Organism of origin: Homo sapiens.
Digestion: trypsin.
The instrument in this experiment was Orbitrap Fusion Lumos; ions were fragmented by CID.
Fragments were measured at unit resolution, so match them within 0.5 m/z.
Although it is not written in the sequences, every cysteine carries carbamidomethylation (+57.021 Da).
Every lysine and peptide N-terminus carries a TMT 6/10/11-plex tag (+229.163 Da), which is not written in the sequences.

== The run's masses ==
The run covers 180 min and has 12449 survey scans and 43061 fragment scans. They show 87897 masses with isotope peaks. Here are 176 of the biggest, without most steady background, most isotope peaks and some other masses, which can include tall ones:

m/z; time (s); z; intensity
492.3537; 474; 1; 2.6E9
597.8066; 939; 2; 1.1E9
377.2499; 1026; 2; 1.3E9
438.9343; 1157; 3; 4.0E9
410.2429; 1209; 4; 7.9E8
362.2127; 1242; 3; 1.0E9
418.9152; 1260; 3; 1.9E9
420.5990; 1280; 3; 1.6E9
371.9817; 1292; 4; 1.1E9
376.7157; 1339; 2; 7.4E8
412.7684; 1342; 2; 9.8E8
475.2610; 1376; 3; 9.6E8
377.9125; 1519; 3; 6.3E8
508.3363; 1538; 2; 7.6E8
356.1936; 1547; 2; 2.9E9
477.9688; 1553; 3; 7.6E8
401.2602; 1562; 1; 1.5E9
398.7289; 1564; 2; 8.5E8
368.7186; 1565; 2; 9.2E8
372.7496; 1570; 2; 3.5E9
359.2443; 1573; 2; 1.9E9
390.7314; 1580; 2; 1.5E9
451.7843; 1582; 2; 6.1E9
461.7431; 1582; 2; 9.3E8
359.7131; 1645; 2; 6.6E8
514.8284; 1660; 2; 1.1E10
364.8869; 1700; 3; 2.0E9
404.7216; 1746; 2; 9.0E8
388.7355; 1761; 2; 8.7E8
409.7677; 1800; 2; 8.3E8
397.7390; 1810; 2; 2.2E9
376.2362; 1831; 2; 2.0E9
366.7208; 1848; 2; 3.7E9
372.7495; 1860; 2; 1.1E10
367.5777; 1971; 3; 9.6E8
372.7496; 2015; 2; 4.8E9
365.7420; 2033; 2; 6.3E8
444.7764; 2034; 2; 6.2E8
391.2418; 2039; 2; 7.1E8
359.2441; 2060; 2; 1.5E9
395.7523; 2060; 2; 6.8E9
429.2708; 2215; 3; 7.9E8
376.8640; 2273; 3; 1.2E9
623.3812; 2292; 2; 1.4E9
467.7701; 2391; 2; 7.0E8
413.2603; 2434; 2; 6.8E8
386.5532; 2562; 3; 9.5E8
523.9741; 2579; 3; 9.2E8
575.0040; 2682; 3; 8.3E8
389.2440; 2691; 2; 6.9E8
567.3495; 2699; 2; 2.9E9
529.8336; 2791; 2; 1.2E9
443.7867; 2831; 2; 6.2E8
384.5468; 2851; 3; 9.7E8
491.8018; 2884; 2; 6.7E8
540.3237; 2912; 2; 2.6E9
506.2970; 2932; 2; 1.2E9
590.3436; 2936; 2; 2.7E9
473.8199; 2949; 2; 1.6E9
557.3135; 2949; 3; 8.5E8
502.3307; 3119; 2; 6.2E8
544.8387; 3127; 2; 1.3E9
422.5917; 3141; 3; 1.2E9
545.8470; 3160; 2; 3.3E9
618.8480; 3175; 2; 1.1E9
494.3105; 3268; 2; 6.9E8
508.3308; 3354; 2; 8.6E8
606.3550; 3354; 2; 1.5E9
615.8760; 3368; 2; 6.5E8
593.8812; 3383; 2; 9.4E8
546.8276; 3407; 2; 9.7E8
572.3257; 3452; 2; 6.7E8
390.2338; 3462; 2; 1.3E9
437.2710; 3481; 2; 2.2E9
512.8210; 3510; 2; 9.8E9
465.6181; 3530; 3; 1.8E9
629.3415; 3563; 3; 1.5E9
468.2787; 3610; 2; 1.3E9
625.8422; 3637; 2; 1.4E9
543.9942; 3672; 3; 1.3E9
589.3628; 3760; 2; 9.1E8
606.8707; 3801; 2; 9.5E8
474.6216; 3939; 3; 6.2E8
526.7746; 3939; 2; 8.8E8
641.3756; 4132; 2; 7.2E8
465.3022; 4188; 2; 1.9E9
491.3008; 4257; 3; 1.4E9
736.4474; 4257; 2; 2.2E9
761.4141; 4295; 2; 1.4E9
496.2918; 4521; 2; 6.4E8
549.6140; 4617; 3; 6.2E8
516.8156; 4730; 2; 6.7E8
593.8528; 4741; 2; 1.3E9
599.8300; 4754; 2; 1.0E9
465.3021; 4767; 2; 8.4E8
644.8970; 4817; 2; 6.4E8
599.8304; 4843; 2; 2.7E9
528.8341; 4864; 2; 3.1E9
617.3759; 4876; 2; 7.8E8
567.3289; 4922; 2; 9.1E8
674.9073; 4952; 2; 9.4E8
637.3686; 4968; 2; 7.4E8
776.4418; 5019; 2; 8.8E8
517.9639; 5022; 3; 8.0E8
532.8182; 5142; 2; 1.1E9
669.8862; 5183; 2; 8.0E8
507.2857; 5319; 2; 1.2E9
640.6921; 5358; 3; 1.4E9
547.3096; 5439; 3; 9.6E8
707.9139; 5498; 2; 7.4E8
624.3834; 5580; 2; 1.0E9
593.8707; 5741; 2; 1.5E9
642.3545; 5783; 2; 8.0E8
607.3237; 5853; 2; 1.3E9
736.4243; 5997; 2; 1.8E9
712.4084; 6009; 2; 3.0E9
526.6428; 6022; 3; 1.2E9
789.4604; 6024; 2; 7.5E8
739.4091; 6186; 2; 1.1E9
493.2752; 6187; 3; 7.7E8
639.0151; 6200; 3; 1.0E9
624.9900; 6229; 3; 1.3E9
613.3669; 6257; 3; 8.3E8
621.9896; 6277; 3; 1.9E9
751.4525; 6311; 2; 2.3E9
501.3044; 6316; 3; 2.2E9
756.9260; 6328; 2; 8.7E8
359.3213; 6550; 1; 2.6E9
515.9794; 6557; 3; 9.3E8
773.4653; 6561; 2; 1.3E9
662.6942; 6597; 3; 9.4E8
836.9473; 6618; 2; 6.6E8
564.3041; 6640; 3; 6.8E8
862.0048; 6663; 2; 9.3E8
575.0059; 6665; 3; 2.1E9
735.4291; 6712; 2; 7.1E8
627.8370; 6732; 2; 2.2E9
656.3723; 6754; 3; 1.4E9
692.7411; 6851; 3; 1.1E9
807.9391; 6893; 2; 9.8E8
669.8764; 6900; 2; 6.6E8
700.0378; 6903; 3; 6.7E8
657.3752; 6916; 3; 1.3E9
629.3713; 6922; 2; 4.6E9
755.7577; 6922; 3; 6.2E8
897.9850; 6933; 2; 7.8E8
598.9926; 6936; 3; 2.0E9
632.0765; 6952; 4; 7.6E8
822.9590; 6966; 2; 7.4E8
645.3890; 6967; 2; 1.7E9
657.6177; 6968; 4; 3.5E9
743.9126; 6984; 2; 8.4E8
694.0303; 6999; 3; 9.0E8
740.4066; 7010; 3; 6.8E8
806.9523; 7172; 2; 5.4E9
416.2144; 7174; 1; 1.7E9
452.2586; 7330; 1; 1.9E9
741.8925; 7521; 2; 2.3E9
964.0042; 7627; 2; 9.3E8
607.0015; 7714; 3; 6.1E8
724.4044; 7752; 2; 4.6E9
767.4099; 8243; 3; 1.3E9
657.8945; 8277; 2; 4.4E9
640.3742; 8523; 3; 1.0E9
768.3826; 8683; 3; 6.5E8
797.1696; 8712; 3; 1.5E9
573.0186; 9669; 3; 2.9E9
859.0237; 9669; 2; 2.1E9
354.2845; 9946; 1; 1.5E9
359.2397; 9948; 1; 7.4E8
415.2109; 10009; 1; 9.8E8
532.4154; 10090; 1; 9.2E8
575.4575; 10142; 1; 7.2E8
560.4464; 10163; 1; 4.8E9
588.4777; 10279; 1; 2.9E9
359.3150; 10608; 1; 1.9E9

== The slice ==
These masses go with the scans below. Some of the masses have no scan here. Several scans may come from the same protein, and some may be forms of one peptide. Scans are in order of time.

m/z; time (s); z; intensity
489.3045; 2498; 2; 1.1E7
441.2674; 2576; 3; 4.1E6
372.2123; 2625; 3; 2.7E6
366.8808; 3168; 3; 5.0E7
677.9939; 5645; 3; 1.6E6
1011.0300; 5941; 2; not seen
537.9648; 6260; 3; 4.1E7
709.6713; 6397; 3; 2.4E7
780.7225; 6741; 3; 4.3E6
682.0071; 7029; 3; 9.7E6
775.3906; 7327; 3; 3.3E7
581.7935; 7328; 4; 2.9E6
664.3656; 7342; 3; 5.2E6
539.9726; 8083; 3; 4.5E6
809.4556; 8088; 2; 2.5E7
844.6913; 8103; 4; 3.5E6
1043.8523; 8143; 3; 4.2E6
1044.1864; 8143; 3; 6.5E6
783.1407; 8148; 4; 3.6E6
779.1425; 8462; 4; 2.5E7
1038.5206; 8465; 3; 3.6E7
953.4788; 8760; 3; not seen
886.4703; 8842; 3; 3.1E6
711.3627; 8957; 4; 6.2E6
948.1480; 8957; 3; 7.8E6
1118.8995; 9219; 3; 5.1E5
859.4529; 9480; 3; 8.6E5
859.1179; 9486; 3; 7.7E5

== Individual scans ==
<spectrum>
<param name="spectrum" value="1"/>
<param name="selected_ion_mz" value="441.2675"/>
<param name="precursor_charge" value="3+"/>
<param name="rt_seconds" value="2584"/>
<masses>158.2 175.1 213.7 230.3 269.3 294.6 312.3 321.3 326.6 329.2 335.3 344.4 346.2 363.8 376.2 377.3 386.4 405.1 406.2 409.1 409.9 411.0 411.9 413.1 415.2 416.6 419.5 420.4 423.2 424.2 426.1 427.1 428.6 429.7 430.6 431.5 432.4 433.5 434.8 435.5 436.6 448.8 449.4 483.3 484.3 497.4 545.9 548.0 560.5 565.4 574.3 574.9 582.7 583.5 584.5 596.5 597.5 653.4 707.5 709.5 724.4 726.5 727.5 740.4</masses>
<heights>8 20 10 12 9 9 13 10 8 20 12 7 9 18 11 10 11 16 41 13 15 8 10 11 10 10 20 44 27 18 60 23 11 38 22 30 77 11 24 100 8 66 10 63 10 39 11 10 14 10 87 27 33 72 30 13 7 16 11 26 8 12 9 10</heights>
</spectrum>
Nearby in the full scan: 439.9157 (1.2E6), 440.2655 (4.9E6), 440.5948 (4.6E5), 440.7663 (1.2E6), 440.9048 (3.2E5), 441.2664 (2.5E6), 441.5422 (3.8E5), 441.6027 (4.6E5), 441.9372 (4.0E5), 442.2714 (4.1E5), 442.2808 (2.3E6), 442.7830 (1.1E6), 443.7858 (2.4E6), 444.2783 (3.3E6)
What it could be:
* RPVSGLGPPGR, 99%
Fragment matches:
| m/z | ion |
|---|---|
| 175.1 | y1 |
| 329.2 | y3 |
| 335.3 | b4^2 |
| 363.8 | b5^2 |
| 420.4 | y9^2 or b6^2 |
| 426.1 | y4 |
| 427.1 | y4 isotope |
| 435.5 | parent-H2O^3 |
| 448.8 | b7^2 |
| 483.3 | y5 or b2 |
| 497.4 | b8^2 |
| 545.9 | b9^2 |
| 565.4 | b3-NH3 or b10-H2O^2 |
| 574.3 | b10^2 |
| 653.4 | y7 |
| 726.5 | b5 |
| 740.4 | y8 |

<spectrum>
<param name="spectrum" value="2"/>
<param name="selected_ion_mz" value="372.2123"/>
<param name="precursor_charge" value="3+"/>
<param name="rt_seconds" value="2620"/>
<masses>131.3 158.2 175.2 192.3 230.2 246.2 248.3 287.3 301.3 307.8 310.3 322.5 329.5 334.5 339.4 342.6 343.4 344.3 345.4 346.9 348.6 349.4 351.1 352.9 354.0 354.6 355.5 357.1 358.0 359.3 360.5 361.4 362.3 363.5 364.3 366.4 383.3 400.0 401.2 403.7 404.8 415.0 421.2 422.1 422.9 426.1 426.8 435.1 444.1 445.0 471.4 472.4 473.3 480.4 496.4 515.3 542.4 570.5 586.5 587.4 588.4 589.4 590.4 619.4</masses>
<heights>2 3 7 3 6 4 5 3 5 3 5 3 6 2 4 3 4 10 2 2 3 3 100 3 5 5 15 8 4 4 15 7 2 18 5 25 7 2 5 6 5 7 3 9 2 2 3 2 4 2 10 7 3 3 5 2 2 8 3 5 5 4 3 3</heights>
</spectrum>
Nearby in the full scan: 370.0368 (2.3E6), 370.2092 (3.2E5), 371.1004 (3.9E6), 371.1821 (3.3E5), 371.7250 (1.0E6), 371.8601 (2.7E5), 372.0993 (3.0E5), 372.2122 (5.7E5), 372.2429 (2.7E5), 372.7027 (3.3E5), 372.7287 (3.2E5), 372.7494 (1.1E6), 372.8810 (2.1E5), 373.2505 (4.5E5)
What it could be:
* ELM[Oxidation]LHAR, 90%
Fragment matches:
| m/z | ion |
|---|---|
| 175.2 | y1 |
| 246.2 | y2 |
| 366.4 | parent-H2O^3 |
| 383.3 | y3 |
| 496.4 | y4 |
| 619.4 | b3 |

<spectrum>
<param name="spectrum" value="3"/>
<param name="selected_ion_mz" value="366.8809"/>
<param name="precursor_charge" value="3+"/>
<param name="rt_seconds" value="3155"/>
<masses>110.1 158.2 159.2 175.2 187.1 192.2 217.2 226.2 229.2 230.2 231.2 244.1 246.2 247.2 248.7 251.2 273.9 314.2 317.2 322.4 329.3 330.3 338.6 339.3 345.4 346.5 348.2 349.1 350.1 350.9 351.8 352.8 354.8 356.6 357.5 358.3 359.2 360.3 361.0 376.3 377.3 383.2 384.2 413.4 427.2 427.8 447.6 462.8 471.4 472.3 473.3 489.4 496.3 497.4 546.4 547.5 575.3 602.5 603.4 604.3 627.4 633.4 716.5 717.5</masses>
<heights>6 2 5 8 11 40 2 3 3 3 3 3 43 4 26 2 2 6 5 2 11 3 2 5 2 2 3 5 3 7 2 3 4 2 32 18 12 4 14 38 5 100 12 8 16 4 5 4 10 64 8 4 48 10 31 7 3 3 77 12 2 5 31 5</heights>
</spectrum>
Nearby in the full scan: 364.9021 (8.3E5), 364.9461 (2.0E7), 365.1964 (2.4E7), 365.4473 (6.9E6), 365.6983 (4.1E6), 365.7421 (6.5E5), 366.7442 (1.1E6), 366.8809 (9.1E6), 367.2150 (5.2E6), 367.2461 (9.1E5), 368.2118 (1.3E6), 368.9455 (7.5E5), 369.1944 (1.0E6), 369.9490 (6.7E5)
Relative to scan 2, the neutral mass is about 15.99 Da lighter. The peaks in common include scan 2's y1, y2, y3 and y4. Shifted by that mass: that scan's b3 to 603.4.
What it could be:
* ELMLHAR, 99%
Fragment matches:
| m/z | ion |
|---|---|
| 110.1 | H immonium |
| 175.2 | y1 |
| 192.2 | y3^2 |
| 246.2 | y2 |
| 248.7 | y4^2 |
| 314.2 | y5^2 |
| 361.0 | parent-H2O^3 |
| 383.2 | y3 |
| 384.2 | y3 isotope |
| 427.2 | b5^2 |
| 462.8 | b6^2 |
| 472.3 | b2 |
| 473.3 | b2 isotope |
| 496.3 | y4 |
| 497.4 | y4 isotope |
| 575.3 | a3 |
| 603.4 | b3 |
| 604.3 | b3 isotope |
| 627.4 | y5 |
| 716.5 | b4 |
| 717.5 | b4 isotope |

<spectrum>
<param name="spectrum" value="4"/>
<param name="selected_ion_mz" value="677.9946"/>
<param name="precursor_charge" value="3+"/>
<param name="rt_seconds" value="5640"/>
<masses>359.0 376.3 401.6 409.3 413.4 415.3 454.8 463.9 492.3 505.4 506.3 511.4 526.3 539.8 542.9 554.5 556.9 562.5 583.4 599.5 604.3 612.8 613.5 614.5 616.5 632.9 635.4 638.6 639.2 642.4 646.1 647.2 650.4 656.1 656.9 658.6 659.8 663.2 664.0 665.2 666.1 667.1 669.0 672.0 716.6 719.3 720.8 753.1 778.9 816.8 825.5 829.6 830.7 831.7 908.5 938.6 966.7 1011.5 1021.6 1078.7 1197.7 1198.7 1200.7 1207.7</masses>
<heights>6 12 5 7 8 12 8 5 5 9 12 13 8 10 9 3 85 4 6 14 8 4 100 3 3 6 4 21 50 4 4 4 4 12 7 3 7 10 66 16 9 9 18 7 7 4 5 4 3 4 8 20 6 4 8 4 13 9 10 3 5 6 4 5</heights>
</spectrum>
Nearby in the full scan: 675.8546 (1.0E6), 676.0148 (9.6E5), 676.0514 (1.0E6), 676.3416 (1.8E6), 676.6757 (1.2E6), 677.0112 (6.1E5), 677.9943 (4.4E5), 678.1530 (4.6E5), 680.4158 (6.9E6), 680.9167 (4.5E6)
What it could be:
* ATFQCALGECCEK, 90%
Fragment matches:
| m/z | ion |
|---|---|
| 376.3 | y1 |
| 454.8 | b6^2 |
| 505.4 | y2 |
| 506.3 | y6^2 |
| 511.4 | b7^2 |
| 539.8 | b8^2 |
| 604.3 | b9^2 |
| 825.5 | y4 |
| 908.5 | b6 |
| 1011.5 | y6 |
| 1021.6 | b7 |
| 1078.7 | b8 |
| 1207.7 | b9 |

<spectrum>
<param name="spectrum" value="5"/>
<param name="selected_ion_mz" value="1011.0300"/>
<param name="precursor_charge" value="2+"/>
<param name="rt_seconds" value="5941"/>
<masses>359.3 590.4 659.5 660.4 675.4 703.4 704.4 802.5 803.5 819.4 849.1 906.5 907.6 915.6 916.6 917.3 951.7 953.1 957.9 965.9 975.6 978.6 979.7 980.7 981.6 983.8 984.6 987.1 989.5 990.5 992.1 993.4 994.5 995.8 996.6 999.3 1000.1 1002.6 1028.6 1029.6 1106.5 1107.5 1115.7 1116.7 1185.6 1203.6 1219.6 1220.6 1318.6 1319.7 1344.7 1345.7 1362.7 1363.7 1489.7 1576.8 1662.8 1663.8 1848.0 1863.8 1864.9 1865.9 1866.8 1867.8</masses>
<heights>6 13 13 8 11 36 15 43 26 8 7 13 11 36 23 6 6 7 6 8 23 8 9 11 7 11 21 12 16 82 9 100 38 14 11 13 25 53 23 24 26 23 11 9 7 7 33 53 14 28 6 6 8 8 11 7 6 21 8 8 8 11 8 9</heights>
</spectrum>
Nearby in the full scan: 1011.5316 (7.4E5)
What it could be:
* ESSGLVLLSSCPQTASR, 99%
Fragment matches:
| m/z | ion |
|---|---|
| 359.3 | b1 |
| 590.4 | b4 |
| 659.5 | y6 |
| 675.4 | a5 |
| 703.4 | b5 |
| 704.4 | b5 isotope |
| 802.5 | b6 |
| 803.5 | b6 isotope |
| 819.4 | y7 |
| 906.5 | y8 |
| 915.6 | b7 |
| 916.6 | b7 isotope |
| 993.4 | y9 |
| 994.5 | y9 isotope |
| 1028.6 | b8 |
| 1106.5 | y10 |
| 1107.5 | y10 isotope |
| 1115.7 | b9 |
| 1116.7 | b9 isotope |
| 1185.6 | b10-NH3 |
| 1219.6 | y11 |
| 1318.6 | y12 |
| 1344.7 | b11-H2O |
| 1345.7 | b11-H2O isotope |
| 1362.7 | b11 |
| 1363.7 | b11 isotope |
| 1662.8 | y16 |

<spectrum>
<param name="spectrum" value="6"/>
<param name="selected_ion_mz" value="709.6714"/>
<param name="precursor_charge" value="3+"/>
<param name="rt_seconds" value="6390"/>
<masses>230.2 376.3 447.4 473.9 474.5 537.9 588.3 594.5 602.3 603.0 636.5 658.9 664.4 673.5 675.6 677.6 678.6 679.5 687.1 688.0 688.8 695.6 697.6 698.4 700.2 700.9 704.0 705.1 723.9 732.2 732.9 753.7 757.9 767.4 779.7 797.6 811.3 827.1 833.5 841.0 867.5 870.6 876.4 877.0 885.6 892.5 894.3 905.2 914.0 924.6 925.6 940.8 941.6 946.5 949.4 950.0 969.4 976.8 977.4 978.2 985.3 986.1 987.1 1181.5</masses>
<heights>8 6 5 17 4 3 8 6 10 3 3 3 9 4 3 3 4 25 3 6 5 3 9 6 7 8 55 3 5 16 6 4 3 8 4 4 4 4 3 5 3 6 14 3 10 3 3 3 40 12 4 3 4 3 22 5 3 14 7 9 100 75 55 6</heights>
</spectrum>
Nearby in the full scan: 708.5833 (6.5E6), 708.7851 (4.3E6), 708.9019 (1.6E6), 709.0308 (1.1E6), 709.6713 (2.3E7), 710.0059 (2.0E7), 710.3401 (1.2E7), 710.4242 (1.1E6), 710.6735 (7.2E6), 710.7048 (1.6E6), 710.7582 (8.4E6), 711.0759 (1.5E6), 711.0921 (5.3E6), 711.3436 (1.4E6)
What it could be: no reliable match

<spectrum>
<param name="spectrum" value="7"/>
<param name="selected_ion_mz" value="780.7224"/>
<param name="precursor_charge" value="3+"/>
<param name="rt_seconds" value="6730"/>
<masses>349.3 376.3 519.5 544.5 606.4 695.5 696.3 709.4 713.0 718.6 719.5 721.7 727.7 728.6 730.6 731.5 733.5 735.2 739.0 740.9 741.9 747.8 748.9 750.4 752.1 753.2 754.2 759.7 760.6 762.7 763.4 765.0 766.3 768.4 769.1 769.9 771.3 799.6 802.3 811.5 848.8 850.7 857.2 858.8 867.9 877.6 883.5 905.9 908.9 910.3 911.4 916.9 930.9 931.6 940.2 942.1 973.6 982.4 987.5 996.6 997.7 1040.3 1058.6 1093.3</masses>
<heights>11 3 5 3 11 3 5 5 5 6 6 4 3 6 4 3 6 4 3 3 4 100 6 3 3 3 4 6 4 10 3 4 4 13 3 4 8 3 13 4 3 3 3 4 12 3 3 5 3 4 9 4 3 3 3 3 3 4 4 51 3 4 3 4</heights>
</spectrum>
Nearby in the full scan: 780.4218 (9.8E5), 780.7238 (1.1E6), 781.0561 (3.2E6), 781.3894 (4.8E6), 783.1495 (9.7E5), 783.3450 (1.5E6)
What it could be:
* NSLLAGGDDDTM[Oxidation]SVISGISSR, 90%
Fragment matches:
| m/z | ion |
|---|---|
| 349.3 | y3 |
| 519.5 | y5 |
| 544.5 | b3 |
| 606.4 | y6 |
| 719.5 | y7 |
| 728.6 | b5 |
| 867.9 | b15^2 |
| 911.4 | b16^2 |
| 996.6 | b18^2 |

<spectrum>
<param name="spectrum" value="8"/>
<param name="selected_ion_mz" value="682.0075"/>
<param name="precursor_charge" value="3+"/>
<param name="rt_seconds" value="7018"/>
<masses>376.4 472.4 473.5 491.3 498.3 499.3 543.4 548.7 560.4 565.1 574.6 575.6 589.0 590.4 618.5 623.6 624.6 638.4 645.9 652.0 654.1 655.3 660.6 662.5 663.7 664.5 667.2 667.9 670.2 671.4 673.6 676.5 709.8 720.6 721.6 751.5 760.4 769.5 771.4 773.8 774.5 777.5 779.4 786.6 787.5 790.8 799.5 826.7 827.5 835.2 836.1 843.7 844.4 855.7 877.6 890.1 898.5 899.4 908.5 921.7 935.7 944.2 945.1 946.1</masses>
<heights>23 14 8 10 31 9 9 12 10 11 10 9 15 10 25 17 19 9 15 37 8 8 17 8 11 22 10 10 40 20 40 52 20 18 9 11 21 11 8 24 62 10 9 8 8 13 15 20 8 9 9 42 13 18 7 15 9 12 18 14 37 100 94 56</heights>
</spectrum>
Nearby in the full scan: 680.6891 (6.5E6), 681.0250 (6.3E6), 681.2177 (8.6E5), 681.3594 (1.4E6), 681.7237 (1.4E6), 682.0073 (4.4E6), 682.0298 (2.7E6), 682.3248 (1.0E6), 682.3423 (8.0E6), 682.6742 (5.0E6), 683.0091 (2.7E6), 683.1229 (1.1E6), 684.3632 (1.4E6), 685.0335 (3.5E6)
What it could be:
* ELAQQVQQVAAEYCR with a sodium ion in place of a proton (+21.982 Da); the site is not settled, 90%
Fragment matches:
| m/z | ion |
|---|---|
| 472.4 | b2 |
| 498.3 | y3 |
| 499.3 | y3 isotope |
| 543.4 | b3 |
| 623.6 | y10^2 |
| 751.5 | y12^2 |
| 771.4 | a5 |
| 799.5 | b5 |
| 843.7 | y14^2 |
| 855.7 | b13^2 |
| 898.5 | b6 |
| 935.7 | b14^2 |

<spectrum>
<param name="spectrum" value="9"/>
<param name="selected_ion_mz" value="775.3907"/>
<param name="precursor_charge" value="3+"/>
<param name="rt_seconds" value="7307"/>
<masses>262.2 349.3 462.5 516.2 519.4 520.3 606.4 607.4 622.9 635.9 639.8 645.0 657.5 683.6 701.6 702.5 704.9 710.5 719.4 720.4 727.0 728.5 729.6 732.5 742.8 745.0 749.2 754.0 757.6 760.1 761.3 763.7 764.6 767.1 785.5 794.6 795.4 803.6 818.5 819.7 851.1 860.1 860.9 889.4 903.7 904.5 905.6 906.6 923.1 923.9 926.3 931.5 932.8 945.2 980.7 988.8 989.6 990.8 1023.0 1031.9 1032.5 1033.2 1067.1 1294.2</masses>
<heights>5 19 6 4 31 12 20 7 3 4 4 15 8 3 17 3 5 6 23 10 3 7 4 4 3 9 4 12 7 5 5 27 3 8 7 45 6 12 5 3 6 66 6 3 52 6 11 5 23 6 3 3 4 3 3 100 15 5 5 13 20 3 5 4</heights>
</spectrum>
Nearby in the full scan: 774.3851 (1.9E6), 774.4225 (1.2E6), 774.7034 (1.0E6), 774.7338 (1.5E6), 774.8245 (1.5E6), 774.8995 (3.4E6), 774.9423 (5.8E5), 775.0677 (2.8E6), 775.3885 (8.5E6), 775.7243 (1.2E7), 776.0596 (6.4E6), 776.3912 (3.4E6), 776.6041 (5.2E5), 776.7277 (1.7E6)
Compared with scan 7, the neutral mass is about 16.00 Da lighter. The peaks in common include that scan's b5, y3, y5, y6 and y7. Shifted by that mass, divided by the ion's charge: scan 7's b15^2 to 860.1, b16^2 to 903.7, b18^2 to 988.8.
What it could be:
* NSLLAGGDDDTMSVISGISSR, 99%
Fragment matches:
| m/z | ion |
|---|---|
| 262.2 | y2 |
| 349.3 | y3 |
| 462.5 | y4 |
| 519.4 | y5 |
| 520.3 | y5 isotope |
| 606.4 | y6 |
| 607.4 | y6 isotope |
| 635.9 | b11-H2O^2 |
| 645.0 | b11^2 |
| 657.5 | b4 |
| 701.6 | b12-H2O^2 |
| 719.4 | y7 |
| 720.4 | y7 isotope |
| 728.5 | b5 |
| 729.6 | b5 isotope |
| 745.0 | b13-H2O^2 |
| 754.0 | b13^2 |
| 785.5 | b6 |
| 794.6 | b14-H2O^2 |
| 803.6 | b14^2 |
| 818.5 | y8 |
| 819.7 | y8 isotope |
| 851.1 | b15-H2O^2 |
| 860.1 | b15^2 |
| 903.7 | b16^2 |
| 905.6 | y9 |
| 906.6 | y9 isotope |
| 923.1 | b17-H2O^2 |
| 988.8 | b18^2 |
| 1032.5 | b19^2 |

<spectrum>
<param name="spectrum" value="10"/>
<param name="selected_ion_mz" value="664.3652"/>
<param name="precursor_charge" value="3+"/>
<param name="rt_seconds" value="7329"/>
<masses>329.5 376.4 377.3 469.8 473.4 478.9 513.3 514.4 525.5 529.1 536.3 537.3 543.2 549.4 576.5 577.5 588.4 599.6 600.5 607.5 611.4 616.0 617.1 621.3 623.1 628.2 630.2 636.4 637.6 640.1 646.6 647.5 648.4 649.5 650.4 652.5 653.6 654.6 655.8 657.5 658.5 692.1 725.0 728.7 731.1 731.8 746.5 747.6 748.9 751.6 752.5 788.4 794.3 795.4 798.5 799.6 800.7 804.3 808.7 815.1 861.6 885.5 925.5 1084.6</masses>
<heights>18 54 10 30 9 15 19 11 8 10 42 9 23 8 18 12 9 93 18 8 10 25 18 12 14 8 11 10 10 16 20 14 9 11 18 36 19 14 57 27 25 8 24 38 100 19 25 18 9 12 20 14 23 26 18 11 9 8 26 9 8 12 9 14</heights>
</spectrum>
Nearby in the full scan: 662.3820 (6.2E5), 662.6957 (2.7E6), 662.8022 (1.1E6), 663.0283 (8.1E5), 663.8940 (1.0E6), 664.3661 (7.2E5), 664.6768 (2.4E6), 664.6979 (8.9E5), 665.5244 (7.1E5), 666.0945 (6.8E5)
What it could be:
* VLEQVSAQLEECK, 99%
Fragment matches:
| m/z | ion |
|---|---|
| 376.4 | y1 |
| 377.3 | y1 isotope |
| 478.9 | b7^2 |
| 536.3 | y2 |
| 537.3 | y2 isotope |
| 599.6 | b9^2 |
| 728.7 | b11^2 |
| 794.3 | y4 |
| 798.5 | b5 |
| 799.6 | b5 isotope |
| 808.7 | b12^2 |
| 885.5 | b6 |
| 1084.6 | b8 |

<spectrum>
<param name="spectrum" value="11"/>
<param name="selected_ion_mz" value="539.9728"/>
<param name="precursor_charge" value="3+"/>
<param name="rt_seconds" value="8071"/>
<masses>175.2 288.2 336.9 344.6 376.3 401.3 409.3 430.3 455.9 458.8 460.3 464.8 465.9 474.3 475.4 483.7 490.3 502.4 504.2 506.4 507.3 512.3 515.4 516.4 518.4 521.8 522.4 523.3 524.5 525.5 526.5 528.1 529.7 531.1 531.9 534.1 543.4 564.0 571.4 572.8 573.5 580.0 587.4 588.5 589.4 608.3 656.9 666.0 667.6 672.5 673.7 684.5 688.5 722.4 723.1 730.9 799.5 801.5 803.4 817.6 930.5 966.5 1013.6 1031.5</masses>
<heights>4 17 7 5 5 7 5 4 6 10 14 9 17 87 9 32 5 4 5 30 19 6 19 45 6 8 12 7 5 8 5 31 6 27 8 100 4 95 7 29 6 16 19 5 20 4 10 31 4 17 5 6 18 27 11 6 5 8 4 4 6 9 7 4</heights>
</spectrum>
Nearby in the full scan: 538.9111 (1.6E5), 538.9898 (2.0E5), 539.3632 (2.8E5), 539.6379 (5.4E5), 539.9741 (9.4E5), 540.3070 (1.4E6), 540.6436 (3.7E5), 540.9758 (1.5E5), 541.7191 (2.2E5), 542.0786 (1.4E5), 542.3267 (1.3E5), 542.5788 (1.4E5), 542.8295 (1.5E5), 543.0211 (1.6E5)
What it could be:
* LSLEEETLWLR, 99%
Fragment matches:
| m/z | ion |
|---|---|
| 175.2 | y1 |
| 288.2 | y2 |
| 409.3 | y6^2 |
| 430.3 | b2 |
| 464.8 | y7-H2O^2 |
| 465.9 | b6^2 |
| 474.3 | y3 |
| 475.4 | y3 isotope |
| 515.4 | a3 |
| 516.4 | b7^2 |
| 525.5 | b3-H2O |
| 534.1 | parent-H2O^3 |
| 543.4 | b3 |
| 564.0 | b8-H2O^2 |
| 572.8 | b8^2 |
| 587.4 | y4 |
| 588.5 | y4 isotope |
| 656.9 | b9-H2O^2 |
| 666.0 | b9^2 |
| 672.5 | b4 |
| 688.5 | y5 |
| 722.4 | b10^2 |
| 799.5 | y6-H2O |
| 801.5 | b5 |
| 817.6 | y6 |
| 930.5 | b6 |
| 1013.6 | b7-H2O |
| 1031.5 | b7 |

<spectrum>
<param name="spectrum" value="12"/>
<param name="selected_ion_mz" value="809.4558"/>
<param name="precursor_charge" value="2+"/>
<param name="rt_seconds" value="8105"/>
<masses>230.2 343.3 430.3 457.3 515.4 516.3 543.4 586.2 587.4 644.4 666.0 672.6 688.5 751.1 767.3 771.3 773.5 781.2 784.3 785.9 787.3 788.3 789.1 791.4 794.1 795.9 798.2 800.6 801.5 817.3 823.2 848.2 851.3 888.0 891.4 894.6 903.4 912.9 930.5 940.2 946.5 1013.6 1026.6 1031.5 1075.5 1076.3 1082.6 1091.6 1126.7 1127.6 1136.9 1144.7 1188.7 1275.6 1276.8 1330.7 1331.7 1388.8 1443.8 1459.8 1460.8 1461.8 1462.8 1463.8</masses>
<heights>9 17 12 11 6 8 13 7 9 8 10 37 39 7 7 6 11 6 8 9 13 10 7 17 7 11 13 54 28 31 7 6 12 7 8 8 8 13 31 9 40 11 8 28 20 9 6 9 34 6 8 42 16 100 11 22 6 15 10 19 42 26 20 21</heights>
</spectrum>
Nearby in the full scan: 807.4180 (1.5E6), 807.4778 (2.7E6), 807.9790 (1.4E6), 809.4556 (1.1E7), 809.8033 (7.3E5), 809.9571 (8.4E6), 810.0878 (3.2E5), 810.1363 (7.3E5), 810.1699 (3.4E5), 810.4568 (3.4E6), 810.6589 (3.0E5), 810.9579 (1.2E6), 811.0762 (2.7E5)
The same neutral mass as scan 11, in a different charge state. Shared peaks include that scan's b2, b3, b4, b6, b7, y4, y5 and y6.
What it could be:
* LSLEEETLWLR, 99%
Fragment matches:
| m/z | ion |
|---|---|
| 343.3 | b1 |
| 430.3 | b2 |
| 457.3 | y3-NH3 |
| 515.4 | a3 |
| 543.4 | b3 |
| 587.4 | y4 |
| 644.4 | a4 |
| 672.6 | b4 |
| 688.5 | y5 |
| 773.5 | a5 |
| 800.6 | parent-H2O^2 |
| 817.3 | y6 |
| 930.5 | b6 |
| 946.5 | y7 |
| 1013.6 | b7-H2O |
| 1031.5 | b7 |
| 1075.5 | y8 |
| 1076.3 | y8 isotope |
| 1126.7 | b8-H2O |
| 1127.6 | b8-H2O isotope |
| 1144.7 | b8 |
| 1188.7 | y9 |
| 1275.6 | y10 |
| 1330.7 | b9 |
| 1331.7 | b9 isotope |
| 1443.8 | b10 |

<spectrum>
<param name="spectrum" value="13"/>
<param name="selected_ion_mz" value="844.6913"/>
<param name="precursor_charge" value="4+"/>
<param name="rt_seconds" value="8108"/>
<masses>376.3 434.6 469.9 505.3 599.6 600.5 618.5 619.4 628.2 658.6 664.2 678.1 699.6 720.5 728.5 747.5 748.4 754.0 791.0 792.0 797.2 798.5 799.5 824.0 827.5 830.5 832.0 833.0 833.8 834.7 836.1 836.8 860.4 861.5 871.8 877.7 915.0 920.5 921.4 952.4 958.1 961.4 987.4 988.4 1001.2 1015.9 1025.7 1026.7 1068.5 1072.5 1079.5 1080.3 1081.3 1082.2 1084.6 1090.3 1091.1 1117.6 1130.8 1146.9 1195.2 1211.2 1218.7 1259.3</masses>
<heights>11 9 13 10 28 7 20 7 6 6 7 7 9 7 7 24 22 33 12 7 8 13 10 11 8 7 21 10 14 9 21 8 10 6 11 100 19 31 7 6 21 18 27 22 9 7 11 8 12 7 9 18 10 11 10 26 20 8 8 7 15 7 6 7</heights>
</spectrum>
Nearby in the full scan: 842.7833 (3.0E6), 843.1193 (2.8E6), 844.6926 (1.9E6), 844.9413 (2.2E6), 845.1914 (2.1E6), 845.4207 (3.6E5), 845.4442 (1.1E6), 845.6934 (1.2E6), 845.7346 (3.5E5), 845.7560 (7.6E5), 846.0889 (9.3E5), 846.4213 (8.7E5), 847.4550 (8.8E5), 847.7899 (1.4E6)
What it could be:
* VLEQVSAQLEECKGQTEQLELENSR, 99%
Fragment matches:
| m/z | ion |
|---|---|
| 376.3 | y3 |
| 505.3 | y4 |
| 618.5 | y5 |
| 619.4 | y5 isotope |
| 699.6 | b4 |
| 747.5 | y6 |
| 798.5 | b5 |
| 860.4 | y7 |
| 861.5 | y7 isotope |
| 961.4 | y14^2 |
| 987.4 | b13^2 |
| 1015.9 | b14^2 |
| 1025.7 | y15^2 |
| 1084.6 | b8 |
| 1090.3 | y16^2 |
| 1117.6 | y9 |
| 1146.9 | y17^2 |
| 1218.7 | y10 |

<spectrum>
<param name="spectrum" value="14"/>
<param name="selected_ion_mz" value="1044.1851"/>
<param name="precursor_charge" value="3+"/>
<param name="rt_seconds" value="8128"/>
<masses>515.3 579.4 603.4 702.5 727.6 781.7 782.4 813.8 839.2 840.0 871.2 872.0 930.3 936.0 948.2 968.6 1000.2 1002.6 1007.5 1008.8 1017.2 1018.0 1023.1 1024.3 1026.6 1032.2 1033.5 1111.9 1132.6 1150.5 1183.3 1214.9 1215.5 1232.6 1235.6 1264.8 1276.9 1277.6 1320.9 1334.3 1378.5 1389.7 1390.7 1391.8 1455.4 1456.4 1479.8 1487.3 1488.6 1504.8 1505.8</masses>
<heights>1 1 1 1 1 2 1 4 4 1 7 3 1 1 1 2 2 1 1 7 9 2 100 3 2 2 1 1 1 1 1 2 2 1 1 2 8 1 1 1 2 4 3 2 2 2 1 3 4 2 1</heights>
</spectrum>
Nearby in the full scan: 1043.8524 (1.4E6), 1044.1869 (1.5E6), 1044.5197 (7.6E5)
What it could be:
* SM[Oxidation]DLSEYIIRGDDEEWN[Deamidated]EVLNK, 80%
* something unlisted, 20%
Fragment matches:
| m/z | ion |
|---|---|
| 839.2 | y12^2 |
| 871.2 | b13^2 |
| 1276.9 | y19^2 |
| 1488.6 | y10-NH3 |

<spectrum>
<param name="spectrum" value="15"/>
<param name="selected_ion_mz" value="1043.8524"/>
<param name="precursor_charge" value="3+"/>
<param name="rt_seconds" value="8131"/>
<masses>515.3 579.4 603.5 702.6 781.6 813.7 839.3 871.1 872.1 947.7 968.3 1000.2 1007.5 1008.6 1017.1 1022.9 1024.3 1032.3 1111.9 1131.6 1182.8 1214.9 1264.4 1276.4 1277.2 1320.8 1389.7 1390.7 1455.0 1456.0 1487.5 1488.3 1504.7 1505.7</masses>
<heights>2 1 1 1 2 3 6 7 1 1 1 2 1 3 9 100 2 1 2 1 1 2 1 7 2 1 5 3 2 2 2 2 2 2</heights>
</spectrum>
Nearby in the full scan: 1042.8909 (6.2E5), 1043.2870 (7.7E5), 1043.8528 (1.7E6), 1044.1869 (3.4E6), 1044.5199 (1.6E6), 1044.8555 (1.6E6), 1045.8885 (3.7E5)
What it could be:
* SM[Oxidation]DLSEYIIRGDDEEWNEVLNK, 90%
Fragment matches:
| m/z | ion |
|---|---|
| 839.3 | y12^2 |
| 871.1 | b13^2 |
| 1111.9 | y16^2 |
| 1276.4 | y19^2 |
| 1389.7 | y9 |
| 1390.7 | y9 isotope |

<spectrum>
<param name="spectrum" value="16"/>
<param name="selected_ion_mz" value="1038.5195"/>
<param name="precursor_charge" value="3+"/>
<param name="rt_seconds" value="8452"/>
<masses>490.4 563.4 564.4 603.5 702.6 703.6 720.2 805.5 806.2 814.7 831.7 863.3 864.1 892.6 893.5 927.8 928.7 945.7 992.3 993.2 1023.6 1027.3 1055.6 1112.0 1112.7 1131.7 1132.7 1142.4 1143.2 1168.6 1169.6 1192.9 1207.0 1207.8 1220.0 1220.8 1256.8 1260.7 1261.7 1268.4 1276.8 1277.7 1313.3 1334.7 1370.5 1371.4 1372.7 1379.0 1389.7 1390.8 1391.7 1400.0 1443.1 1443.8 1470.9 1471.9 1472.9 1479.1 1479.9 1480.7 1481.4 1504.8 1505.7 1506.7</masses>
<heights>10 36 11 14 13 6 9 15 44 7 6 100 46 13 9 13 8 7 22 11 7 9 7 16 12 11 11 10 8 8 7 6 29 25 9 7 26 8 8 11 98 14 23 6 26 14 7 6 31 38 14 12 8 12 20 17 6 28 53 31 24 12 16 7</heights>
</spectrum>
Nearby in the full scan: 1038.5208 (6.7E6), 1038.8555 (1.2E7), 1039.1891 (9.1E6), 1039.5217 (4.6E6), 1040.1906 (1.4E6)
Relative to scan 15, the neutral mass is about 16.00 Da lighter. Shared peaks include scan 15's y9 and y16^2. Shifted by that mass, divided by the ion's charge: that scan's b13^2 to 863.3.
What it could be:
* SMDLSEYIIRGDDEEWNEVLNK, 99%
Fragment matches:
| m/z | ion |
|---|---|
| 490.4 | y2 |
| 563.4 | b3 |
| 564.4 | b3 isotope |
| 603.5 | y3 |
| 702.6 | y4 |
| 703.6 | y4 isotope |
| 805.5 | b12^2 |
| 814.7 | y5-NH3 |
| 831.7 | y5 |
| 863.3 | b13^2 |
| 892.6 | b6 |
| 893.5 | b6 isotope |
| 945.7 | y6 |
| 992.3 | b15^2 |
| 1055.6 | b7 |
| 1112.0 | y16^2 |
| 1131.7 | y7 |
| 1142.4 | b17^2 |
| 1168.6 | b8 |
| 1169.6 | b8 isotope |
| 1207.0 | b18^2 |
| 1220.0 | y18^2 |
| 1260.7 | y8 |
| 1389.7 | y9 |
| 1504.8 | y10 |

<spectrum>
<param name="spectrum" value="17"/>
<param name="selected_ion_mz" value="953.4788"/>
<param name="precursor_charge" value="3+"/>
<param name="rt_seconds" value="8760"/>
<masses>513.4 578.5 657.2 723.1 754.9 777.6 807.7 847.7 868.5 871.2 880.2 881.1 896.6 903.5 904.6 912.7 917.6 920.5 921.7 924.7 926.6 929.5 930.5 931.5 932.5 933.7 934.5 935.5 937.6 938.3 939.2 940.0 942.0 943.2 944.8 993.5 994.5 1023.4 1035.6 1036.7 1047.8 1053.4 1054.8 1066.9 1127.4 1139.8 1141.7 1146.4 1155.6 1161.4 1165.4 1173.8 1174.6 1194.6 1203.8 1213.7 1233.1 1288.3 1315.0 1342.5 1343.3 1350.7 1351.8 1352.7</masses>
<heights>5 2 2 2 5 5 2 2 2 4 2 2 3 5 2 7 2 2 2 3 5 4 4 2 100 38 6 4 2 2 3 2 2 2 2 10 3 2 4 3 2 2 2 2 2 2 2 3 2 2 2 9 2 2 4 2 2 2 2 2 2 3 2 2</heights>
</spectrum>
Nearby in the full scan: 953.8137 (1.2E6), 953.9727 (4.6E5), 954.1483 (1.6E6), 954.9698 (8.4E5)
What it could be:
* TTYLVLDEADRMLDM[Oxidation]GFEPQIR, 90%
Fragment matches:
| m/z | ion |
|---|---|
| 513.4 | y4 |
| 754.9 | y12^2 |
| 912.7 | y15^2 |
| 920.5 | b6 |
| 993.5 | y8 |
| 994.5 | y8 isotope |
| 1173.8 | b18^2 |
| 1350.7 | b10 |
| 1351.8 | b10 isotope |

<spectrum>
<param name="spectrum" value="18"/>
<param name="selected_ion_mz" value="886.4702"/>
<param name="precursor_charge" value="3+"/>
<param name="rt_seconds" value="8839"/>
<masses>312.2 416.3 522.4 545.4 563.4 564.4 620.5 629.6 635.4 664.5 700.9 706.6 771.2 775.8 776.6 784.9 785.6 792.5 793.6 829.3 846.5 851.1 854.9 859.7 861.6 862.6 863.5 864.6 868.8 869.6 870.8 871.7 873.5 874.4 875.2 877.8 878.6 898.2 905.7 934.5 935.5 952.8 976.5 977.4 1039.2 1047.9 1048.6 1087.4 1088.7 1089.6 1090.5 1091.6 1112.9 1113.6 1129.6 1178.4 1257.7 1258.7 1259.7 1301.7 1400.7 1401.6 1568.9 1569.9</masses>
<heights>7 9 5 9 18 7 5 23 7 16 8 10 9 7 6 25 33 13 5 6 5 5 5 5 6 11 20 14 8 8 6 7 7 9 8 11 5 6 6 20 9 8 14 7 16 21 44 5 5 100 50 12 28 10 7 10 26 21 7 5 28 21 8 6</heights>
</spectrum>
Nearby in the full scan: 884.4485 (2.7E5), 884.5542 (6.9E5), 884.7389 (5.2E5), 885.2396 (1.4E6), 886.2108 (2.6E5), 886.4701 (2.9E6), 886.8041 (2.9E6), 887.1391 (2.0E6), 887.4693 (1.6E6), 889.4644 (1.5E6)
What it could be:
* STDDNVDIPDVPLLAAQTFIQR, 99%
Fragment matches:
| m/z | ion |
|---|---|
| 416.3 | y3 |
| 545.4 | y4-H2O or b8^2 |
| 563.4 | y4 |
| 564.4 | y4 isotope |
| 629.6 | y11^2 |
| 664.5 | y5 |
| 700.9 | b11^2 |
| 784.9 | y14^2 |
| 792.5 | y6 |
| 793.6 | y6 isotope |
| 846.5 | y7-NH3 |
| 861.6 | b6 |
| 862.6 | b14^2 |
| 863.5 | y7 |
| 864.6 | y7 isotope |
| 898.2 | b15^2 |
| 934.5 | y8 |
| 935.5 | y8 isotope |
| 976.5 | b7 |
| 977.4 | b7 isotope |
| 1039.2 | b18-H2O^2 |
| 1047.9 | b18^2 |
| 1089.6 | b8 |
| 1090.5 | b8 isotope |
| 1112.9 | b19-H2O^2 |
| 1178.4 | b20^2 |
| 1257.7 | y11 |
| 1258.7 | y11 isotope |
| 1301.7 | b10 |
| 1400.7 | b11 |
| 1401.6 | b11 isotope |
| 1568.9 | y14 |
| 1569.9 | y14 isotope |

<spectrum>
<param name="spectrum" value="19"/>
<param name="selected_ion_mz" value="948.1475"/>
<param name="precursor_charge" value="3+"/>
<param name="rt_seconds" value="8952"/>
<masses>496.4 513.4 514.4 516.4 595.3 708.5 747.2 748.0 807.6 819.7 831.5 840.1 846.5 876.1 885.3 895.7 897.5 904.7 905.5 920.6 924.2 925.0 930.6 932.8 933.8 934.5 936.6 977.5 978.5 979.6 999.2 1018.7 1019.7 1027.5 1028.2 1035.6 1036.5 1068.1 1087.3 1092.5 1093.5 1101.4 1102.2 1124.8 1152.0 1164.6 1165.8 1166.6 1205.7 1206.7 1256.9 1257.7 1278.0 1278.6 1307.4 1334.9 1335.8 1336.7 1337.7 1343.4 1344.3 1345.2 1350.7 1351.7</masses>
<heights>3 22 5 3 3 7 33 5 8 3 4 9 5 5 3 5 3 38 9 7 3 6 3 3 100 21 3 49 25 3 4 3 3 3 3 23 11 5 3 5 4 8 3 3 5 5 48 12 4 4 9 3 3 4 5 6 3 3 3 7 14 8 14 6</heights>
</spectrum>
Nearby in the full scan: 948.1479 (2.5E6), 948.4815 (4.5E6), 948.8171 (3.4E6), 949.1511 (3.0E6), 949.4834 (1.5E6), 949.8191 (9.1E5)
Compared with scan 17, this peptide measures about 15.99 Da lighter. Recurring here: that scan's b6, b10 and y4. Moved by the same mass, divided by the ion's charge: scan 17's b18^2 to 1165.8, y8 to 977.5, y12^2 to 747.2, y15^2 to 904.7.
What it could be:
* TTYLVLDEADRMLDMGFEPQIR, 99%
Fragment matches:
| m/z | ion |
|---|---|
| 513.4 | y4 |
| 514.4 | y4 isotope |
| 595.3 | b3 |
| 708.5 | b4 |
| 747.2 | y12^2 |
| 807.6 | b5 |
| 840.1 | y14^2 |
| 846.5 | y7 |
| 876.1 | b13^2 |
| 904.7 | y15^2 |
| 920.6 | b6 |
| 933.8 | b14^2 |
| 977.5 | y8 |
| 978.5 | y8 isotope |
| 999.2 | b15^2 |
| 1035.6 | b7 |
| 1036.5 | b7 isotope |
| 1068.1 | y18^2 |
| 1164.6 | b8 |
| 1165.8 | b18^2 |
| 1256.9 | y21^2 |
| 1334.9 | b21^2 |
| 1336.7 | y11 |
| 1337.7 | y11 isotope |
| 1350.7 | b10 |
| 1351.7 | b10 isotope |

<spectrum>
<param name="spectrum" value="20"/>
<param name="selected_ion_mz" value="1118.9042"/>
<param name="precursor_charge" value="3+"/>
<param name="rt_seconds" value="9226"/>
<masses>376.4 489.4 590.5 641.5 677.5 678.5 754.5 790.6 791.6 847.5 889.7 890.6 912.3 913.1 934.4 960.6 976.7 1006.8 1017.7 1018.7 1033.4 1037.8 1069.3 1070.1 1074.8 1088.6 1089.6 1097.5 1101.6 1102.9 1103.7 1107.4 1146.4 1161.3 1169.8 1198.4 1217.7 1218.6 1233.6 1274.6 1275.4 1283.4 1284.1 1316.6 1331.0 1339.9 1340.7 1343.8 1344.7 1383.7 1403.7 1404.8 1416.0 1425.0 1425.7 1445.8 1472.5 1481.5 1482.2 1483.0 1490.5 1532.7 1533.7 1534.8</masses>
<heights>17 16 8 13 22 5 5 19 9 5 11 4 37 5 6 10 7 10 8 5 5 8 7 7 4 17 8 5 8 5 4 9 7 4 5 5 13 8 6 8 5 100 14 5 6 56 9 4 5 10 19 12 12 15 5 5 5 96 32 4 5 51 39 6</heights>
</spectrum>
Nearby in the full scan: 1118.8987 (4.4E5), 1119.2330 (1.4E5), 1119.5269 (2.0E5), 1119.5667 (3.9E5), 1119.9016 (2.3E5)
What it could be:
* LLEDFLQEGEEPDEDDAYQVLSTLK, 99%
Fragment matches:
| m/z | ion |
|---|---|
| 376.4 | y1 |
| 489.4 | y2 |
| 590.5 | y3 |
| 677.5 | y4 |
| 678.5 | y4 isotope |
| 790.6 | y5 |
| 791.6 | y5 isotope |
| 847.5 | b5 |
| 889.7 | y6 |
| 890.6 | y6 isotope |
| 912.3 | y14^2 |
| 960.6 | b6 |
| 976.7 | y15^2 |
| 1017.7 | y7 |
| 1018.7 | y7 isotope |
| 1088.6 | b7 |
| 1089.6 | b7 isotope |
| 1169.8 | b18^2 |
| 1217.7 | b8 |
| 1218.6 | b8 isotope |
| 1233.6 | b19^2 |
| 1274.6 | b9 |
| 1283.4 | b20^2 |
| 1339.9 | b21^2 |
| 1403.7 | b10 |
| 1404.8 | b10 isotope |
| 1425.0 | b23-H2O^2 |
| 1481.5 | b24-H2O^2 |
| 1490.5 | b24^2 |
| 1532.7 | b11 |
| 1533.7 | b11 isotope |

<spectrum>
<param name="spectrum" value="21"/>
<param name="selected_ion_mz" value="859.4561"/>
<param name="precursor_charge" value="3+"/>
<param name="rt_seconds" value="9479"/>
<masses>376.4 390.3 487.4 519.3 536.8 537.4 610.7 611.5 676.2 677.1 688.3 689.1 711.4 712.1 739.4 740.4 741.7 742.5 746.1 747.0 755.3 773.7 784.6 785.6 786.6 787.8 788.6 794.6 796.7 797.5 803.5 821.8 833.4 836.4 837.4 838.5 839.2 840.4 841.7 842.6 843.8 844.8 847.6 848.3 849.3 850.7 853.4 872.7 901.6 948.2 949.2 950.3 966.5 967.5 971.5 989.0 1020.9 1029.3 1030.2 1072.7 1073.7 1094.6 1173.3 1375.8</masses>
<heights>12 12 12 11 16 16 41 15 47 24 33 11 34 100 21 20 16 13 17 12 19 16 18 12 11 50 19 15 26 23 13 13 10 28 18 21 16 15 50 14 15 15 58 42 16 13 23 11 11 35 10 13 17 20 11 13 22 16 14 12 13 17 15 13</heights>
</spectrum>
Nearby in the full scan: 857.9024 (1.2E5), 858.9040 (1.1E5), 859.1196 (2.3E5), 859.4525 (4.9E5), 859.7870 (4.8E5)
What it could be:
* SLLGPYLVFMASTINGYEGTGR picked at isotope +1, 85%
* something unlisted, 15%
Fragment matches:
| m/z | ion |
|---|---|
| 390.3 | y4 |
| 519.3 | y5 |
| 610.7 | b9^2 |
| 711.4 | b11^2 |
| 739.4 | y7 |
| 746.1 | b12-H2O^2 |
| 755.3 | b12^2 |
| 796.7 | b13-H2O^2 |
| 836.4 | y8-NH3 |
| 837.4 | y8-NH3 isotope |
| 853.4 | y8 |
| 966.5 | y9 |
| 989.0 | y18^2 |
| 1029.3 | b17^2 |
| 1072.7 | b8 |
| 1073.7 | y20^2 |

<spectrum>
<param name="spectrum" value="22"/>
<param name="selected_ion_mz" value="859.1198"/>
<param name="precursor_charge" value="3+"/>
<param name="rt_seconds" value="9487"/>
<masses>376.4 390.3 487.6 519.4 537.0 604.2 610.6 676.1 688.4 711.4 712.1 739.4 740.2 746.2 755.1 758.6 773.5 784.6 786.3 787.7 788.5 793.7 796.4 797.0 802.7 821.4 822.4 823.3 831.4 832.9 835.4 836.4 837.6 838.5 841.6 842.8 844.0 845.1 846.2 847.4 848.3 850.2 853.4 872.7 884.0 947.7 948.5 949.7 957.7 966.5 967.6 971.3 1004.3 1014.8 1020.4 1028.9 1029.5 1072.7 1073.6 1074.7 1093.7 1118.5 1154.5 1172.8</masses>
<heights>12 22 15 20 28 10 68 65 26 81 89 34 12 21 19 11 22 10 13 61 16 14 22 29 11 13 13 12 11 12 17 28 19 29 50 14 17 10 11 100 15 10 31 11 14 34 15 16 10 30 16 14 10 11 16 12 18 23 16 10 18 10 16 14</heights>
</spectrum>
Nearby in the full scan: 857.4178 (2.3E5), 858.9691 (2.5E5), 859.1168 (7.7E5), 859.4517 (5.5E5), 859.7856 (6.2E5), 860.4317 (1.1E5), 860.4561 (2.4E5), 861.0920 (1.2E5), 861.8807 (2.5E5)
What it could be:
* SLLGPYLVFMASTINGYEGTGR, 90%
Fragment matches:
| m/z | ion |
|---|---|
| 390.3 | y4 |
| 610.6 | b9^2 |
| 676.1 | b10^2 |
| 711.4 | b11^2 |
| 739.4 | y7 |
| 740.2 | y7 isotope |
| 755.1 | b12^2 |
| 835.4 | y8-H2O |
| 853.4 | y8 |
| 947.7 | b16^2 |
| 966.5 | y9 |
| 967.6 | y9 isotope |
| 1072.7 | b8 |
| 1093.7 | b18^2 |
| 1154.5 | y11 |
| 1172.8 | b20^2 |

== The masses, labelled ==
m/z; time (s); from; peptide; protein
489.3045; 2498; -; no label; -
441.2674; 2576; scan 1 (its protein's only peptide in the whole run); RPVSGLGPPGR; SPTY2D1 (rests on one peptide)
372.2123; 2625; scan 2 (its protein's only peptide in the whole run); ELM[Oxidation]LHAR; ATRAID (rests on one peptide)
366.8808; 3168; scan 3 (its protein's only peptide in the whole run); ELMLHAR; ATRAID (rests on one peptide)
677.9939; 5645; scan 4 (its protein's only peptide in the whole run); ATFQCALGECCEK; ADAM28 (rests on one peptide)
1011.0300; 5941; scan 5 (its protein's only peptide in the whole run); ESSGLVLLSSCPQTASR; RPUSD3 (rests on one peptide)
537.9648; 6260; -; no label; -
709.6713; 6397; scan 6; no label; -
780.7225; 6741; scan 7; NSLLAGGDDDTM[Oxidation]SVISGISSR; STAG2
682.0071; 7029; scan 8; ELAQQVQQVAAEYCR with a sodium ion in place of a proton (+21.982 Da) (unlocalised); DDX5
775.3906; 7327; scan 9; NSLLAGGDDDTMSVISGISSR; STAG2
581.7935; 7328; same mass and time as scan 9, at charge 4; NSLLAGGDDDTMSVISGISSR; STAG2
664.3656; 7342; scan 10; VLEQVSAQLEECK; SPAG5
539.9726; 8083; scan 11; LSLEEETLWLR; NAA25
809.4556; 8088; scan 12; LSLEEETLWLR; NAA25
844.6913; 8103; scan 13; VLEQVSAQLEECKGQTEQLELENSR; SPAG5
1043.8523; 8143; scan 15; SM[Oxidation]DLSEYIIRGDDEEWNEVLNK; NAT10
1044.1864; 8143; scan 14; SM[Oxidation]DLSEYIIRGDDEEWN[Deamidated]EVLNK (uncertain); NAT10, if the peptide is right
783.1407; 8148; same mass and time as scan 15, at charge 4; SM[Oxidation]DLSEYIIRGDDEEWNEVLNK; NAT10
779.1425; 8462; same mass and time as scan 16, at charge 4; SMDLSEYIIRGDDEEWNEVLNK; NAT10
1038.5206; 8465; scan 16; SMDLSEYIIRGDDEEWNEVLNK; NAT10
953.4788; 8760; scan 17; TTYLVLDEADRMLDM[Oxidation]GFEPQIR; DDX5
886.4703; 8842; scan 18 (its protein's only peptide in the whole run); STDDNVDIPDVPLLAAQTFIQR; DENND3 (rests on one peptide)
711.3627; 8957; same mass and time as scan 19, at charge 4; TTYLVLDEADRMLDMGFEPQIR; DDX5
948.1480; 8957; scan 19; TTYLVLDEADRMLDMGFEPQIR; DDX5
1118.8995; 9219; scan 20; LLEDFLQEGEEPDEDDAYQVLSTLK; STAG2
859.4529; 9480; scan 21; SLLGPYLVFMASTINGYEGTGR picked at isotope +1; NAT10
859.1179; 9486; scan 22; SLLGPYLVFMASTINGYEGTGR; NAT10

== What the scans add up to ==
- Scans 7, 9 and 20: 2 peptides of Cohesin subunit SA-2 (STAG2, Q8N3U4). These scans cover residues 668-692 and 1046-1066 of its 1231 residues.
- Scans 8, 17 and 19: 2 peptides of Probable ATP-dependent RNA helicase DDX5 (DDX5, P17844). These scans cover residues 178-192 and 242-263 of its 614 residues.
- Scans 10 and 13: 2 peptides of Sperm-associated antigen 5 (SPAG5, Q96R06). These scans cover residues 693-717 of its 1193 residues.
- Scans 15, 16, 21 and 22: 2 peptides of RNA cytidine acetyltransferase (NAT10, Q9H0A0). These scans cover residues 400-421 and 957-978 of its 1025 residues. Scan 14 may belong here too.